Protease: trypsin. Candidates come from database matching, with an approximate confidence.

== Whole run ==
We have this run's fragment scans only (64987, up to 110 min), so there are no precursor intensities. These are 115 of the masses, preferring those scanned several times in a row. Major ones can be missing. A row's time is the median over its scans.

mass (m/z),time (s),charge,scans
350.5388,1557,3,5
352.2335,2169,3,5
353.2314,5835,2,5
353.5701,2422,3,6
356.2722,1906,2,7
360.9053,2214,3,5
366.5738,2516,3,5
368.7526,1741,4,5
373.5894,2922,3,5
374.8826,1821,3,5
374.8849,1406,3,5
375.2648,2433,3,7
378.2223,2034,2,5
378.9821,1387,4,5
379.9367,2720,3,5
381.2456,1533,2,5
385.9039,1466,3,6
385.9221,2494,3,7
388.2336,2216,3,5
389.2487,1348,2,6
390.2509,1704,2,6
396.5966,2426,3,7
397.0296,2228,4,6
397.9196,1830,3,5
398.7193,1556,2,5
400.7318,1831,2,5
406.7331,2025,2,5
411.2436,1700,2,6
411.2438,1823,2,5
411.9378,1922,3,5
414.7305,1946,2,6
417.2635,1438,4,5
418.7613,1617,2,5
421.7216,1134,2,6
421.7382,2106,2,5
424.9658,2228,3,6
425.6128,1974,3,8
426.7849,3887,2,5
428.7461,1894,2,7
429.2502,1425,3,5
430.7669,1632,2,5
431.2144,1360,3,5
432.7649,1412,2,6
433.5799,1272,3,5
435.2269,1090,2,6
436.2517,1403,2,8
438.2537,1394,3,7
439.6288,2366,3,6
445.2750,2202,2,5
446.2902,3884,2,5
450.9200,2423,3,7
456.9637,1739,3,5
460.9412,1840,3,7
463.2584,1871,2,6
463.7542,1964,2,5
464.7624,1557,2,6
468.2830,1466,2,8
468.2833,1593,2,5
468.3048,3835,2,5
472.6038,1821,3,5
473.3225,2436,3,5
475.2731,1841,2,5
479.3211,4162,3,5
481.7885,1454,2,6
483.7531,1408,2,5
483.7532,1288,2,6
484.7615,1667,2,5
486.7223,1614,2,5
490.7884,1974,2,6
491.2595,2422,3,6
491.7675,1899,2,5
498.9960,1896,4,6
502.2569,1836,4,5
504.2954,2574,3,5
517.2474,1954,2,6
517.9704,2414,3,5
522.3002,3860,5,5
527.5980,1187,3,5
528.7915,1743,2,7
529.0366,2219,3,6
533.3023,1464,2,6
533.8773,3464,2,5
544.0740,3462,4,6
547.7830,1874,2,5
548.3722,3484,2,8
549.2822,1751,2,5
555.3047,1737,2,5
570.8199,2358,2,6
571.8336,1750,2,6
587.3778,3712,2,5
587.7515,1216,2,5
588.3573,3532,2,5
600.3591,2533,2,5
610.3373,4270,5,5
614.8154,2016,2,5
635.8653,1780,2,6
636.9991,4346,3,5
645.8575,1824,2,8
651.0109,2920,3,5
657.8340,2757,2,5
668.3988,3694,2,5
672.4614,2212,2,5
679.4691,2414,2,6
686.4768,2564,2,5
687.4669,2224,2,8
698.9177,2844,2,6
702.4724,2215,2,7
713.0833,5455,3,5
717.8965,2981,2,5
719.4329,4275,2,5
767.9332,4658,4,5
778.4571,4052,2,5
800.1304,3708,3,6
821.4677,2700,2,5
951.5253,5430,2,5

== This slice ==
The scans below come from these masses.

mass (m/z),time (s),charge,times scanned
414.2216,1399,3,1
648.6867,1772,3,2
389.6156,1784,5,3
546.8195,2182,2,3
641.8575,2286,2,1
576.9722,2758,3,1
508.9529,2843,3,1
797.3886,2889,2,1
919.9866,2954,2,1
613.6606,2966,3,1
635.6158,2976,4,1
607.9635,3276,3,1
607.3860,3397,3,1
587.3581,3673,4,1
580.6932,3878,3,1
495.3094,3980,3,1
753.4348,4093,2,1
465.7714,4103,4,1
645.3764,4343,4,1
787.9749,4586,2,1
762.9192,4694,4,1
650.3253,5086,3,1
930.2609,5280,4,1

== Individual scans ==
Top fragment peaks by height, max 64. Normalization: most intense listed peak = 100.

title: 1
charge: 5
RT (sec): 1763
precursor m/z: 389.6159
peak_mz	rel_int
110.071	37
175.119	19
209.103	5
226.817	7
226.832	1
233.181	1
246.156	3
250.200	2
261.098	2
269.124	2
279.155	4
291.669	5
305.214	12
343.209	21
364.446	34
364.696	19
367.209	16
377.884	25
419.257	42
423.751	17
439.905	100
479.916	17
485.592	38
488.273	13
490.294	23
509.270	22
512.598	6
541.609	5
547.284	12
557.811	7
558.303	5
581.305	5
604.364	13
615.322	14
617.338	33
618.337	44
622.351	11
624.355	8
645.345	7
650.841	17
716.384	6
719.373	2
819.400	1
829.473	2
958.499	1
Interpreted peaks: 175.119: y1, 246.156: y2, 343.209: y3, 367.209: y6++, 423.751: y7++, 488.273: y8++, 377.884: y9+++, 439.905: y11+++, 485.592: y12+++, 509.270: y13+++, 419.257: b1, 490.294: b2, 645.345: y5-NH3, 716.384: y6-NH3, 829.473: y7-NH3, 557.811: y9-NH3++, 615.322: y10-NH3++, 650.841: y11-NH3++, 719.373: y12-NH3++, 209.103: internal AH, 110.071: Imm-H, 305.214: intact tag
Best hit: [+304.2071]-NAHADREIAYRPAR (very high)

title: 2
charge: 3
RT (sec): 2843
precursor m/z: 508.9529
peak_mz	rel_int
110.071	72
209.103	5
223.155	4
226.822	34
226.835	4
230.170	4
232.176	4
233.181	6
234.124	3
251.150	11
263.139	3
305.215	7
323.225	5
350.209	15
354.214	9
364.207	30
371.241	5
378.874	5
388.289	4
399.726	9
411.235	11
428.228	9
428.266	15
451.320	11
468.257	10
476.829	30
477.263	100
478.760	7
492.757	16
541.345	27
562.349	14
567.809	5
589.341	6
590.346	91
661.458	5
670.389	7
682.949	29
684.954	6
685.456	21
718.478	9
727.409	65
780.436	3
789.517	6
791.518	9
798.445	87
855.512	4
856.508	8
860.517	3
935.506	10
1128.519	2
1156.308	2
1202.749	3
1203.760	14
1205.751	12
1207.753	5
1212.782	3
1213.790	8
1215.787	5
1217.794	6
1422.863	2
Interpreted peaks: 371.241: y3, 428.266: y4, 541.345: y5, 670.389: y6, 935.506: y9, 468.257: y9++, 477.263: b2, 590.346: b3, 727.409: b4, 364.207: b4++, 798.445: b5, 399.726: b5++, 492.757: b7++, 354.214: y3-NH3, 411.235: y4-NH3, 780.436: b5-H2O, 562.349: a3, 209.103: internal HA, 223.155: internal LH-CO, 251.150: internal LH, 110.071: Imm-H, 305.215: intact tag
Best hit: [+304.2071]-GDLHAGEIGPVR (very high)

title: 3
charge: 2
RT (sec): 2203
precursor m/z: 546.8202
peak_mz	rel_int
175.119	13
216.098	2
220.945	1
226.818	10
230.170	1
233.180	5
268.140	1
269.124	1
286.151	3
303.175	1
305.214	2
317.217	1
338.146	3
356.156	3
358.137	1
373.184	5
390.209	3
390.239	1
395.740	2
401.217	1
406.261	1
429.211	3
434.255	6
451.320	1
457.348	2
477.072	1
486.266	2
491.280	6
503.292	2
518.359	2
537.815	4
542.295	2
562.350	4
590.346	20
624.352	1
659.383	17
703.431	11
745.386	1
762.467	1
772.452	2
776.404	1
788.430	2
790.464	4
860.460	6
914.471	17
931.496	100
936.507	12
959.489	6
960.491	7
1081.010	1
Interpreted peaks: 175.119: y1, 303.175: y2, 390.209: y3, 503.292: y4, 659.383: y6, 434.255: b1, 491.280: b2, 590.346: b3, 703.431: b4, 790.464: b5, 286.151: y2-NH3, 373.184: y3-NH3, 486.266: y4-NH3, 772.452: b5-H2O, 406.261: a1, 562.350: a3, 762.467: a5, 537.815: parent-H2O++, 305.214: intact tag
Best hit: [+304.2071]-Q[+0.9840]GVISQR (very high)

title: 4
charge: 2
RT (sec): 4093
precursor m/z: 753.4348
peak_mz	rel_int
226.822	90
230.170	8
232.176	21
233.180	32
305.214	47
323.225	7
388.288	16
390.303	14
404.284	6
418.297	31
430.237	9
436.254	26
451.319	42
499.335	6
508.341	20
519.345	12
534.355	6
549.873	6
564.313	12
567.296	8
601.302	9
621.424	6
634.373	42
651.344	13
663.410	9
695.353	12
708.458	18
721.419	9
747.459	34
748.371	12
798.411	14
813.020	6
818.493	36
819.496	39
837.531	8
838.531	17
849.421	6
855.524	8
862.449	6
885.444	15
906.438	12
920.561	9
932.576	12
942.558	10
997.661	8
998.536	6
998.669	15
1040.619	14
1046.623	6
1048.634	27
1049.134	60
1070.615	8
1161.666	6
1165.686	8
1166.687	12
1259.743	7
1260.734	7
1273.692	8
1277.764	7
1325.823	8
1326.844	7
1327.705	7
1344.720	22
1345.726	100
Interpreted peaks: 451.319: y1, 508.341: y2, 621.424: y3, 708.458: y4, 855.524: y5, 942.558: y6, 1070.615: y7, 436.254: b1, 564.313: b2, 651.344: b3, 798.411: b4, 885.444: b5, 998.536: b6, 305.214: intact tag
Best hit: [+304.2071]-MQSFSLGK[+304.2071] (very high)

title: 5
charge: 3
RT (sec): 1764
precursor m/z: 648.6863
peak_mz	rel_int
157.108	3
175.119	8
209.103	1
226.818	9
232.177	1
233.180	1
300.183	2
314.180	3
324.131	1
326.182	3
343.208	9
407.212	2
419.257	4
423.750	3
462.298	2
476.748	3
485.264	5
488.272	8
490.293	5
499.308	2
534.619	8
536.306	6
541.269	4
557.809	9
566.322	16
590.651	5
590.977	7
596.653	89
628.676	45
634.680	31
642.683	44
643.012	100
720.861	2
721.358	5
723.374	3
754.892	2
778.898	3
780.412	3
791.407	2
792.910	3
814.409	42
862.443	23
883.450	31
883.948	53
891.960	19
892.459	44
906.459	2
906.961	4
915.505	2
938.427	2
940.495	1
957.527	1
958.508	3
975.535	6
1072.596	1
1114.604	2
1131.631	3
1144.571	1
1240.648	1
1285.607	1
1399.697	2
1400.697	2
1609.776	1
The same neutral mass as scan 1, at another charge and at about the same time. Shared peaks include that scan's b1, b2, y1, y3, y7++ and y8++.
Interpreted peaks: 175.119: y1, 343.208: y3, 499.308: y4, 423.750: y7++, 975.535: y8, 488.272: y8++, 1131.631: y9, 566.322: y9++, 419.257: b1, 490.293: b2, 314.180: b3++, 407.212: b5++, 485.264: b6++, 723.374: b10++, 157.108: y1-H2O, 326.182: y3-NH3, 957.527: y8-H2O, 958.508: y8-NH3, 1114.604: y9-NH3, 557.809: y9-NH3++, 754.892: y13-NH3++, 476.748: b6-NH3++, 541.269: b7-NH3++, 792.910: b11-NH3++, 462.298: a2, 642.683: parent-H2O+++, 643.012: parent-NH3+++, 324.131: internal HAD
Best hit: [+304.2071]-NAHADREIAYRPAR (very high)

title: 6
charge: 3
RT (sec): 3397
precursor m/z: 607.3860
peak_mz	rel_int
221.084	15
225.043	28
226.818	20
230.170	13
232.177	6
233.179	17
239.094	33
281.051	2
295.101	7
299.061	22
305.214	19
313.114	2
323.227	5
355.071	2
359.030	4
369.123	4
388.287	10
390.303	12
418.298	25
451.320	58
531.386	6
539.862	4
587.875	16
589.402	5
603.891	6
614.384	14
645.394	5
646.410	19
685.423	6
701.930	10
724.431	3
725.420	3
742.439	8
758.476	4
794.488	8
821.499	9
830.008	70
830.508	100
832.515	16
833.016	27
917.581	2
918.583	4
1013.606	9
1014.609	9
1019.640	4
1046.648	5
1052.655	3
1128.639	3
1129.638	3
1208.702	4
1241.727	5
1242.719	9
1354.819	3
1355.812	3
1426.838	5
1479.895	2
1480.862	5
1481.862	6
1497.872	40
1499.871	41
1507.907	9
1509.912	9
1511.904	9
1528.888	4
Interpreted peaks: 451.320: y1, 614.384: y2, 742.439: y3, 587.875: y4++, 645.394: y5++, 701.930: y6++, 418.298: b1, 531.386: b2, 646.410: b3, 539.862: b4++, 603.891: b5++, 685.423: b6++, 724.431: y3-H2O, 725.420: y3-NH3, 390.303: a1, 305.214: intact tag
Best hit: [+304.2071]-IIDK[+304.2071]QYK[+304.2071] (very high)

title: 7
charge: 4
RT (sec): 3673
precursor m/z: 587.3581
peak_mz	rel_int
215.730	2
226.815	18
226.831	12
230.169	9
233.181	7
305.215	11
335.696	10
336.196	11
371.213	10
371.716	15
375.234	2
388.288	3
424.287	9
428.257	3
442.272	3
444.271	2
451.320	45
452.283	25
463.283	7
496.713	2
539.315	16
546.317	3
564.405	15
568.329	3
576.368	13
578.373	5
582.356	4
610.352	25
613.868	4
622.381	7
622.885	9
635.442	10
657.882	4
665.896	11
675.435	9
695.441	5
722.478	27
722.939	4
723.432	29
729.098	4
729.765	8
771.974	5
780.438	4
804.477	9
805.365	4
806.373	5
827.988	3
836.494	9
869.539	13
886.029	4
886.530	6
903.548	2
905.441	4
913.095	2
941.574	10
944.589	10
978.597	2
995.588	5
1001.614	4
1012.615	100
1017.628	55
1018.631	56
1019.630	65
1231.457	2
Interpreted peaks: 622.381: y8++, 665.896: y9++, 444.271: y9+++, 771.974: y11++, 836.494: y12++, 886.029: y13++, 463.283: b2, 576.368: b3, 675.435: b4, 804.477: b5, 903.548: b6, 944.589: y5-NH3, 613.868: y8-NH3++, 827.988: y12-NH3++, 305.215: intact tag, 622.885: y8++ isotope, 886.530: y13++ isotope
Best hit: [+304.2071]-SAIVEVLSPGQRPTK[+304.2071]R (high)

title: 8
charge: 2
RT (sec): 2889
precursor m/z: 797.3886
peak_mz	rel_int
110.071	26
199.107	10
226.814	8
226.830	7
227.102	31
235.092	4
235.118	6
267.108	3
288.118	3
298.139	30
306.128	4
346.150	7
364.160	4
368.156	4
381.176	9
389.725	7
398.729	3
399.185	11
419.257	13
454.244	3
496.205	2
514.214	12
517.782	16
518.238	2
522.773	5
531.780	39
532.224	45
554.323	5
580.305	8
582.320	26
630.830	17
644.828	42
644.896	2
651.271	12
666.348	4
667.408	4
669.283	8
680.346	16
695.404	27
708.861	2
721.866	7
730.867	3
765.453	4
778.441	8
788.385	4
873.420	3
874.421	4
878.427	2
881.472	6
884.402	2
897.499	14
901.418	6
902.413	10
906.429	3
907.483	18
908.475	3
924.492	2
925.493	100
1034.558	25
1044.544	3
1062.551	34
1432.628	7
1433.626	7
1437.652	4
Interpreted peaks: 235.092: y2, 306.128: y3, 532.224: y5, 669.283: y6, 419.257: b1, 582.320: b2, 695.404: b3, 925.493: b5, 1062.551: b6, 531.780: b6++, 580.305: b7++, 644.828: b8++, 680.346: b9++, 730.867: b10++, 288.118: y3-H2O, 514.214: y5-H2O, 651.271: y6-H2O, 778.441: b4-H2O, 907.483: b5-H2O, 908.475: b5-NH3, 1044.544: b6-H2O, 522.773: b6-H2O++, 721.866: b10-H2O++, 554.323: a2, 667.408: a3, 897.499: a5, 1034.558: a6, 788.385: parent-H2O++, 199.107: internal PE-CO, 227.102: internal PE, 235.118: internal HP, 267.108: internal EH, 298.139: internal PEA, 346.150: internal EHP-H2O, 364.160: internal EHP, 368.156: internal TEH, 399.185: internal PEAT, 110.071: Imm-H
Best hit: [+304.2071]-NYLTEHPEATD (very high)

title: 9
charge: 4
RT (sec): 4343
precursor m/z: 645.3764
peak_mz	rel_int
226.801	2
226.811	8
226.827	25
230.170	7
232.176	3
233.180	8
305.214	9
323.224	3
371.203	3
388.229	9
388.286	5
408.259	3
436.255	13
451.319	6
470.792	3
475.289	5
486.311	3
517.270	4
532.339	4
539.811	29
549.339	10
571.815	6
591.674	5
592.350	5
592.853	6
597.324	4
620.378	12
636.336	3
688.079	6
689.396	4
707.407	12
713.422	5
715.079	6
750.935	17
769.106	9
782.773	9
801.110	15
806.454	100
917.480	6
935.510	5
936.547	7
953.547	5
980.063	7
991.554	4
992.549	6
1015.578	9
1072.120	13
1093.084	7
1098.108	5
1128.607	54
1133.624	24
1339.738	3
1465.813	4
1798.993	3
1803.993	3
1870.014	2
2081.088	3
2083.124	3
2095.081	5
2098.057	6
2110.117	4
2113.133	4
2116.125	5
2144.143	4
Interpreted peaks: 388.229: y3, 517.270: y4, 475.289: y5++, 539.811: y6++, 597.324: y7++, 591.674: y9+++, 936.547: y10++, 980.063: y11++, 1015.578: y12++, 1072.120: y13++, 715.079: y13+++, 436.255: b1, 549.339: b2, 620.378: b3, 707.407: b4, 953.547: b6, 750.935: b8++, 688.079: b10+++, 769.106: b12+++, 371.203: y3-NH3, 689.396: b4-H2O, 806.454: b9-H2O++, 408.259: a1, 305.214: intact tag
Best hit: [+304.2071]-MLASVFK[+304.2071]DEK[+304.2071]ENVR (very high)

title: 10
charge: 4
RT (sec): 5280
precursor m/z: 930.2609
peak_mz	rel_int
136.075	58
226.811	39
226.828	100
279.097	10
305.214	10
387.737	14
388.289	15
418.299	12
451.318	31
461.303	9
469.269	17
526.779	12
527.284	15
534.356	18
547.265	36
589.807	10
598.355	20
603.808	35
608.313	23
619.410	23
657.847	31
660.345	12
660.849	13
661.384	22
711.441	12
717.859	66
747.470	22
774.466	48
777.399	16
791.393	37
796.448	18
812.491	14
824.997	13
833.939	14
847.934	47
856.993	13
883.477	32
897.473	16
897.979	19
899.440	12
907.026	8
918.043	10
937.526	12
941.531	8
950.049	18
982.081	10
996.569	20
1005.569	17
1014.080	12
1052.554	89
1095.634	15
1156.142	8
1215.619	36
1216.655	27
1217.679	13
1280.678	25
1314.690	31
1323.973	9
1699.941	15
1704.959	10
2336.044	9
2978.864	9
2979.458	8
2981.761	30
Interpreted peaks: 451.318: y1, 598.355: y2, 711.441: y3, 812.491: y4, 941.531: y5, 1280.678: y8, 856.993: y9++, 950.049: y11++, 1014.080: y12++, 418.299: b1, 661.384: b3, 774.466: b4, 937.526: b5, 1052.554: b6, 1215.619: b7, 1314.690: b8, 534.356: y2-CH4SO, 526.779: y6-NH3++, 824.997: y9-CH4SO++, 918.043: y11-CH4SO++, 982.081: y12-CH4SO++, 1005.569: y12-NH3++, 619.410: internal SVK[+304.2071], 747.470: internal QSVK[+304.2071], 136.075: Imm-Y, 305.214: intact tag, 527.284: y6-NH3++ isotope
Best hit: [+304.2071]-IENLYDYVYTLQSVK[+304.2071]PNQETIM[+15.9949]K[+304.2071] (very high)

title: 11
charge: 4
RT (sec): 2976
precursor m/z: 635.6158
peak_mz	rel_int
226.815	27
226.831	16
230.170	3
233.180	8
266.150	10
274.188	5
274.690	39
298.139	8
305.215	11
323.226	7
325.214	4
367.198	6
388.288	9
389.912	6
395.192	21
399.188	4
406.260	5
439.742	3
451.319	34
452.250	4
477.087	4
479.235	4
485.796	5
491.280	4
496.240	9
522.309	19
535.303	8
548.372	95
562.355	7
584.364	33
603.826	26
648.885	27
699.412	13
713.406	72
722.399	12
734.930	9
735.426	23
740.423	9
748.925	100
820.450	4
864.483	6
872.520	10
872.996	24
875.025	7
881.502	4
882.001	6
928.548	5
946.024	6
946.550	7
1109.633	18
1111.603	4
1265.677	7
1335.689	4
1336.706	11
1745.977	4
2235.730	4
Interpreted peaks: 451.319: y1, 548.372: y2, 274.690: y2++, 325.214: y3++, 946.550: y6, 522.309: y7++, 406.260: b1, 535.303: b2, 735.426: b4, 584.364: b5++, 648.885: b6++, 713.406: b7++, 748.925: b8++, 881.502: b11++, 946.024: b12++, 928.548: y6-H2O, 266.150: internal APP, 298.139: internal EAP, 395.192: internal EAPP, 399.188: internal PAET, 496.240: internal PPAET, 562.355: internal K[+304.2071]E, 305.215: intact tag, 882.001: b11++ isotope
Best hit: [+304.2071]-TETVK[+304.2071]EEAPPAETPK[+304.2071] (very high)

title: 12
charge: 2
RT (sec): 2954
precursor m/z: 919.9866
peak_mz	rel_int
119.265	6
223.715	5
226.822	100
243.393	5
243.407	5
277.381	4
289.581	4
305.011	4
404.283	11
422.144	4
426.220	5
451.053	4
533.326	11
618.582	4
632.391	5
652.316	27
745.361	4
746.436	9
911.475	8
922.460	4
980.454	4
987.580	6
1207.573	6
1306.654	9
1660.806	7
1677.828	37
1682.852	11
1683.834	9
Interpreted peaks: 426.220: y3, 652.316: y5, 980.454: y8, 1207.573: y10, 1306.654: y11, 404.283: b1, 533.326: b2, 632.391: b3, 746.436: b4, 987.580: b6, 911.475: parent-NH3++
Best hit: [+304.2071]-VEVNLQAEPEHNR (very high)

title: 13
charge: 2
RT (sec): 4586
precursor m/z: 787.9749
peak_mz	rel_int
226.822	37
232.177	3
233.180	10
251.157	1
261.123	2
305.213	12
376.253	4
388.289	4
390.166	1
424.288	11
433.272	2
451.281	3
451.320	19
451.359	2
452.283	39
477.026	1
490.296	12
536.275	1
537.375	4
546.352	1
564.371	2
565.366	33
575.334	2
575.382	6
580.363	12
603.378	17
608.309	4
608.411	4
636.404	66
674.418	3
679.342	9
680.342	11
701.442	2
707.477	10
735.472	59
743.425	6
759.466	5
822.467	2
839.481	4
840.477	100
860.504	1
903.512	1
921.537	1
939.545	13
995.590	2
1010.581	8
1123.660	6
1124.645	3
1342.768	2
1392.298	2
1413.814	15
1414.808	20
Interpreted peaks: 451.320: y1, 580.363: y2, 743.425: y3, 840.477: y4, 939.545: y5, 1010.581: y6, 1123.660: y7, 452.283: b1, 565.366: b2, 636.404: b3, 735.472: b4, 995.590: b6, 822.467: y4-H2O, 921.537: y5-H2O, 424.288: a1, 537.375: a2, 608.411: a3, 707.477: a4, 261.123: internal PY, 390.166: internal PYE, 305.213: intact tag
Best hit: [+304.2071]-FIAVPYEK[+304.2071] (very high)

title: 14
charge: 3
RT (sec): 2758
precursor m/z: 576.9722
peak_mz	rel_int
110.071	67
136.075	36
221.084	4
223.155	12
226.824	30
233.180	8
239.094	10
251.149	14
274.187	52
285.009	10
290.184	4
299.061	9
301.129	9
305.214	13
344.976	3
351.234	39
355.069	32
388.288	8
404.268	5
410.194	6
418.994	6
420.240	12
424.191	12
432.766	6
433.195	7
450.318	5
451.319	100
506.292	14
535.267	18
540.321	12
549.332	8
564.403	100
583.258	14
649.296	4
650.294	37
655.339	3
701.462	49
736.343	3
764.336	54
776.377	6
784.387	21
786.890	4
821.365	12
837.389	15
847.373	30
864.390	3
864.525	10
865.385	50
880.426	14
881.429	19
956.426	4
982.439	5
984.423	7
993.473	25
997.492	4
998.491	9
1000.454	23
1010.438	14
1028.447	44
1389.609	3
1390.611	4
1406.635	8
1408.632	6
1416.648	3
Interpreted peaks: 451.319: y1, 564.403: y2, 701.462: y3, 351.234: y3++, 864.525: y4, 432.766: y4++, 655.339: y8++, 420.240: b1, 535.267: b2, 650.294: b3, 764.336: b4, 865.385: b5, 1028.447: b6, 583.258: b7++, 847.373: b5-H2O, 1010.438: b6-H2O, 736.343: a4, 837.389: a5, 1000.454: a6, 223.155: internal HL-CO, 251.149: internal HL, 301.129: internal YH, 110.071: Imm-H, 136.075: Imm-Y, 305.214: intact tag
Best hit: [+304.2071]-DDDNTYHLK[+304.2071] (very high)

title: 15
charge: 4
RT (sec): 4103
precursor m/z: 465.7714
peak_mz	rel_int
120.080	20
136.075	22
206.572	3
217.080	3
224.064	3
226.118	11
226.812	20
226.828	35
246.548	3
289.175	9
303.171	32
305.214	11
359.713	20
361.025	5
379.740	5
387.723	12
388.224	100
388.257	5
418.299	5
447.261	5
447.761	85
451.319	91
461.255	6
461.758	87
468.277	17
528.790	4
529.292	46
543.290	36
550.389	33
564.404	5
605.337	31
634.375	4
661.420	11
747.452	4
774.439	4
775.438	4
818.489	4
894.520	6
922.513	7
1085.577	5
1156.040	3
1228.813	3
Interpreted peaks: 451.319: y1, 550.389: y2, 388.257: y4++, 468.277: b1, 605.337: b2, 303.171: b2++, 359.713: b3++, 775.438: b4, 388.224: b4++, 922.513: b5, 461.758: b5++, 1085.577: b6, 543.290: b6++, 661.420: y3-NH3, 379.740: y4-NH3++, 747.452: a4, 894.520: a5, 226.118: internal PQ, 120.080: Imm-F, 136.075: Imm-Y, 305.214: intact tag
Best hit: [+304.2071]-YHLGFYPQVK[+304.2071] (very high)

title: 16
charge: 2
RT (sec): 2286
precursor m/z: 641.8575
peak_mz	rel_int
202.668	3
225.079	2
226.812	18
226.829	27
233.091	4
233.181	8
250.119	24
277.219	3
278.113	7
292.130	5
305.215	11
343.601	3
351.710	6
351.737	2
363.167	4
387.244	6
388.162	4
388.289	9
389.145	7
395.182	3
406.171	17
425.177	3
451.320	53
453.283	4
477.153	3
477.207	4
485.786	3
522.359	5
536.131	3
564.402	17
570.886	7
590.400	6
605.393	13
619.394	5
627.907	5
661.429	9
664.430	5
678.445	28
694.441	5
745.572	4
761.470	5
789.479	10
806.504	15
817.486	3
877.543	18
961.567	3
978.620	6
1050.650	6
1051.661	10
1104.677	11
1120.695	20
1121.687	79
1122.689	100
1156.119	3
Interpreted peaks: 451.320: y1, 564.402: y2, 678.445: y3, 806.504: y4, 877.543: y5, 278.113: b2, 406.171: b3, 477.207: b4, 789.479: y4-NH3, 388.162: b3-H2O, 389.145: b3-NH3, 250.119: a2, 363.167: internal YQA, 305.215: intact tag
Best hit: NYQAQNLK[+304.2071] (very high)

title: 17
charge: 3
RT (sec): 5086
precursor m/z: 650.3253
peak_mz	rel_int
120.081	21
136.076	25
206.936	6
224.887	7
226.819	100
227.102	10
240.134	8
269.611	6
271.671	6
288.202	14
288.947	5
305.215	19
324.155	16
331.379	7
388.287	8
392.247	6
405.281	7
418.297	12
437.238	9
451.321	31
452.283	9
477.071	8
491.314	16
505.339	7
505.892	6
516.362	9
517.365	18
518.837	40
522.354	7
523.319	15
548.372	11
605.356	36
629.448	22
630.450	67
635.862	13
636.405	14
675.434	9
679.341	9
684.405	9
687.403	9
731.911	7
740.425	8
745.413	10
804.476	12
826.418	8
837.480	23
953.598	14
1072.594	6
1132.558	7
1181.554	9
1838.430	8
Interpreted peaks: 288.202: y2, 679.341: y5, 826.418: y6, 1181.554: y9, 392.247: b1, 491.314: b2, 605.356: b3, 120.081: Imm-F, 136.076: Imm-Y, 305.215: intact tag
Best hit: [+304.2071]-SVNYPEEFFEDIR (very high)

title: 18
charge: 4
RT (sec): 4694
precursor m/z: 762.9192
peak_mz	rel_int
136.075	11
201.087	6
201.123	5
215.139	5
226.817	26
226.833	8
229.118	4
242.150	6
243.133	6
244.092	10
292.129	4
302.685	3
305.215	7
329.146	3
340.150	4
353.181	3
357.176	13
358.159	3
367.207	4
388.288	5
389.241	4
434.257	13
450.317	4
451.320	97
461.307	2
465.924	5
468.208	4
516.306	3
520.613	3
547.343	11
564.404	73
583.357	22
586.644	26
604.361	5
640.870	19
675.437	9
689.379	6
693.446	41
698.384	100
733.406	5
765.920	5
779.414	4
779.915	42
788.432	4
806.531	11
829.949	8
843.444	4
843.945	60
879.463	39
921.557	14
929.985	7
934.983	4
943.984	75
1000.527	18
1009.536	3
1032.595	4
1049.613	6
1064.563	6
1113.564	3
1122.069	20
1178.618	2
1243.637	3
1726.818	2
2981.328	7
Interpreted peaks: 451.320: y1, 564.404: y2, 693.446: y3, 806.531: y4, 921.557: y5, 1049.613: y6, 434.257: b1, 547.343: b2, 604.361: b3, 733.406: b4, 583.357: b5++, 640.870: b6++, 698.384: b7++, 779.915: b8++, 843.945: b9++, 879.463: b10++, 943.984: b11++, 1000.527: b12++, 1064.563: b13++, 1122.069: b14++, 1178.618: b15++, 675.437: y3-H2O, 1032.595: y6-NH3, 516.306: y6-H2O++, 689.379: b7-H2O++, 934.983: b11-H2O++, 1113.564: b14-NH3++, 201.087: internal AE, 201.123: internal DL-CO, 215.139: internal EL-CO, 229.118: internal DL, 242.150: internal LQ, 243.133: internal EL, 244.092: internal QD, 292.129: internal YQ, 329.146: internal QAE, 340.150: internal DLE-H2O, 357.176: internal LQD, 358.159: internal DLE, 136.075: Imm-Y, 305.215: intact tag
Best hit: [+304.2071]-ELGEK[+304.2071]DDYQAELQDLEIK[+304.2071] (very high)

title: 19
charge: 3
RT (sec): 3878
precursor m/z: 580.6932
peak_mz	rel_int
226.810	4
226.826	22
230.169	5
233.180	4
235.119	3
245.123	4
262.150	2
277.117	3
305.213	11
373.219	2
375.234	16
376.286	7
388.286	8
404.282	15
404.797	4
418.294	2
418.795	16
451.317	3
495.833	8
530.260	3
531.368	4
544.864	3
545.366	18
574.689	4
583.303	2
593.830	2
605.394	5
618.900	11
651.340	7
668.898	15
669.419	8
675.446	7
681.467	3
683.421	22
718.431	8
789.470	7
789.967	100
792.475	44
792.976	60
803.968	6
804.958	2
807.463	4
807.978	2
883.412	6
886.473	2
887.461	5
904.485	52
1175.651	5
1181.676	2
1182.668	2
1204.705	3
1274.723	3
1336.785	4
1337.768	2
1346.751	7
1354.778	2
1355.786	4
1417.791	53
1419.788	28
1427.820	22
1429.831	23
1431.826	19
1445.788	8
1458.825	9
Interpreted peaks: 262.150: y2, 375.234: y3, 651.340: y5, 904.485: y8, 1336.785: y9, 668.898: y9++, 404.282: b1, 418.795: b2++, 495.833: b4++, 545.366: b5++, 618.900: b6++, 683.421: b7++, 245.123: y2-NH3, 886.473: y8-H2O, 887.461: y8-NH3, 376.286: a1, 574.689: parent-H2O+++, 530.260: internal PGVFE, 305.213: intact tag
Best hit: [+304.2071]-VK[+304.2071]PGVFELSR (low) / [+304.2071]-VK[+304.2071]PGVFEISR (low)
The sequence fits with Ile and with Leu.

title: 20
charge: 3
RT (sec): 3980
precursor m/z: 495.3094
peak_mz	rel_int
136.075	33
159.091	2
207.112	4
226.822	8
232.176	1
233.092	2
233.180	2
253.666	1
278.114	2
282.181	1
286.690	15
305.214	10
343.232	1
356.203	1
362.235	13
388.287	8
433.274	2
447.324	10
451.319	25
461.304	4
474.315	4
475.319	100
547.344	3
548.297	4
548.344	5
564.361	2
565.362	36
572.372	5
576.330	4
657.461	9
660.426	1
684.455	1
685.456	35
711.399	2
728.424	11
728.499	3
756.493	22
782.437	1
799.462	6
Interpreted peaks: 451.319: y1, 565.362: y2, 728.424: y3, 799.462: y4, 362.235: b1, 475.319: b2, 572.372: b3, 685.456: b4, 756.493: b5, 711.399: y3-NH3, 356.203: y3-NH3++, 782.437: y4-NH3, 447.324: a2, 657.461: a4, 728.499: a5, 278.114: internal YN, 282.181: internal PLA, 136.075: Imm-Y, 305.214: intact tag
Best hit: [+304.2071]-GLPLAYNK[+304.2071] (very high)

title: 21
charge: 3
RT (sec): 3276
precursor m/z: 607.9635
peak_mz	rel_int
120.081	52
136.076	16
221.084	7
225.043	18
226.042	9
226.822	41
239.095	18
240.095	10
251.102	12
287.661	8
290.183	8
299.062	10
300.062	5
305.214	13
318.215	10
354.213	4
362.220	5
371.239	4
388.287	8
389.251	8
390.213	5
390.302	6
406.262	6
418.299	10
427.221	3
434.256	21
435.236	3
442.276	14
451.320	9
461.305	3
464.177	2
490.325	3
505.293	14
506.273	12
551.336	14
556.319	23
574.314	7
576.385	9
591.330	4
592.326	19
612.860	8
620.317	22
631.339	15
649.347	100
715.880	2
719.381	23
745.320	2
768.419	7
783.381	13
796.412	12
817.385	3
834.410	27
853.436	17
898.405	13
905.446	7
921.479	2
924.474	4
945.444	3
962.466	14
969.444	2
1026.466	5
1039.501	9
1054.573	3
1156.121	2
Interpreted peaks: 435.236: y3, 506.273: y4, 620.317: y5, 783.381: y6, 898.405: y7, 969.444: y8, 1026.466: y9, 434.256: b1, 505.293: b2, 592.326: b3, 649.347: b4, 796.412: b5, 853.436: b6, 924.474: b7, 1039.501: b8, 371.239: y3-CH4SO, 442.276: y4-CH4SO, 556.319: y5-CH4SO, 719.381: y6-CH4SO, 834.410: y7-CH4SO, 905.446: y8-CH4SO, 962.466: y9-CH4SO, 574.314: b3-H2O, 631.339: b4-H2O, 406.262: a1, 768.419: a5, 464.177: internal ADYN, 120.081: Imm-F, 136.076: Imm-Y, 305.214: intact tag
Best hit: [+304.2071]-EASGFGADYNAM[+15.9949]IR (very high)

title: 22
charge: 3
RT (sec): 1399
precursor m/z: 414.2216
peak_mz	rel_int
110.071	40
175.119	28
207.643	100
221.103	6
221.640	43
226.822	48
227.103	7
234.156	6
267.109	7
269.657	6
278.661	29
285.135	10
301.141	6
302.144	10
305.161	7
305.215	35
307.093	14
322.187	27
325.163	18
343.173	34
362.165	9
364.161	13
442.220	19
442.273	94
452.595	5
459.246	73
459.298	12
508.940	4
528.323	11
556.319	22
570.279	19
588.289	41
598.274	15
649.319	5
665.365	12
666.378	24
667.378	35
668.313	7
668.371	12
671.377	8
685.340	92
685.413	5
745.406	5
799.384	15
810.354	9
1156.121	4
Interpreted peaks: 175.119: y1, 322.187: y2, 459.246: y3, 588.289: y4, 685.340: y5, 343.173: y5++, 799.384: y6, 442.273: b1, 221.640: b1++, 556.319: b2, 278.661: b2++, 305.161: y2-NH3, 442.220: y3-NH3, 570.279: y4-H2O, 668.313: y5-NH3, 269.657: b2-H2O++, 528.323: a2, 227.103: internal PE, 267.109: internal EH, 285.135: internal HF, 364.161: internal PEH, 110.071: Imm-H, 305.215: intact tag
Best hit: [+304.2071]-HNPEHFR (very high)

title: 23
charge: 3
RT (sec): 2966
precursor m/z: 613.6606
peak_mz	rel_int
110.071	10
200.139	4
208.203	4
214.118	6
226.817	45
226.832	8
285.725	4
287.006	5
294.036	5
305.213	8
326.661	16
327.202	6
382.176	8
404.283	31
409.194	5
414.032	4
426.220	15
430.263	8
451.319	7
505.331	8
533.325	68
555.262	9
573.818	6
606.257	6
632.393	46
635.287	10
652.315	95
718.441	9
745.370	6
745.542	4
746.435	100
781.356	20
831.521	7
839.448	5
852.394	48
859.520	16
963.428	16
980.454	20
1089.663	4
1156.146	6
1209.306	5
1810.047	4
Same neutral mass as scan 12, in a different charge state and at about the same time. Shared peaks include scan 12's b1, b2, b3, b4, y3, y5 and y8.
Interpreted peaks: 426.220: y3, 555.262: y4, 652.315: y5, 326.661: y5++, 781.356: y6, 852.394: y7, 980.454: y8, 404.283: b1, 533.325: b2, 632.393: b3, 746.435: b4, 859.520: b5, 409.194: y3-NH3, 635.287: y5-NH3, 382.176: y6-H2O++, 963.428: y8-NH3, 505.331: a2, 718.441: a4, 831.521: a5, 214.118: internal VN, 327.202: internal VNL, 110.071: Imm-H, 305.213: intact tag
Best hit: [+304.2071]-VEVNLQAEPEHNR (very high)

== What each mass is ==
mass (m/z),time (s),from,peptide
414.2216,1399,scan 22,[+304.2071]-HNPEHFR
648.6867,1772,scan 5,[+304.2071]-NAHADREIAYRPAR
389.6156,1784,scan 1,[+304.2071]-NAHADREIAYRPAR
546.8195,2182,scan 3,[+304.2071]-Q[+0.9840]GVISQR
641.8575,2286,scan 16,NYQAQNLK[+304.2071]
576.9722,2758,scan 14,[+304.2071]-DDDNTYHLK[+304.2071]
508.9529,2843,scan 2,[+304.2071]-GDLHAGEIGPVR
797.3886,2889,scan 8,[+304.2071]-NYLTEHPEATD
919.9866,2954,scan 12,[+304.2071]-VEVNLQAEPEHNR
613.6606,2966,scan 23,[+304.2071]-VEVNLQAEPEHNR
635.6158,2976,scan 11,[+304.2071]-TETVK[+304.2071]EEAPPAETPK[+304.2071]
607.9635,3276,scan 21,[+304.2071]-EASGFGADYNAM[+15.9949]IR
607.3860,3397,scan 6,[+304.2071]-IIDK[+304.2071]QYK[+304.2071]
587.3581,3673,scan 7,[+304.2071]-SAIVEVLSPGQRPTK[+304.2071]R
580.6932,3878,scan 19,[+304.2071]-VK[+304.2071]PGVFELSR (I or L uncertain)
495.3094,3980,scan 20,[+304.2071]-GLPLAYNK[+304.2071]
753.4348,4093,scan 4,[+304.2071]-MQSFSLGK[+304.2071]
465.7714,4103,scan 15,[+304.2071]-YHLGFYPQVK[+304.2071]
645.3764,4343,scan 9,[+304.2071]-MLASVFK[+304.2071]DEK[+304.2071]ENVR
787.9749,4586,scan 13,[+304.2071]-FIAVPYEK[+304.2071]
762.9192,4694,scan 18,[+304.2071]-ELGEK[+304.2071]DDYQAELQDLEIK[+304.2071]
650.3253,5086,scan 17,[+304.2071]-SVNYPEEFFEDIR
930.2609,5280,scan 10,[+304.2071]-IENLYDYVYTLQSVK[+304.2071]PNQETIM[+15.9949]K[+304.2071]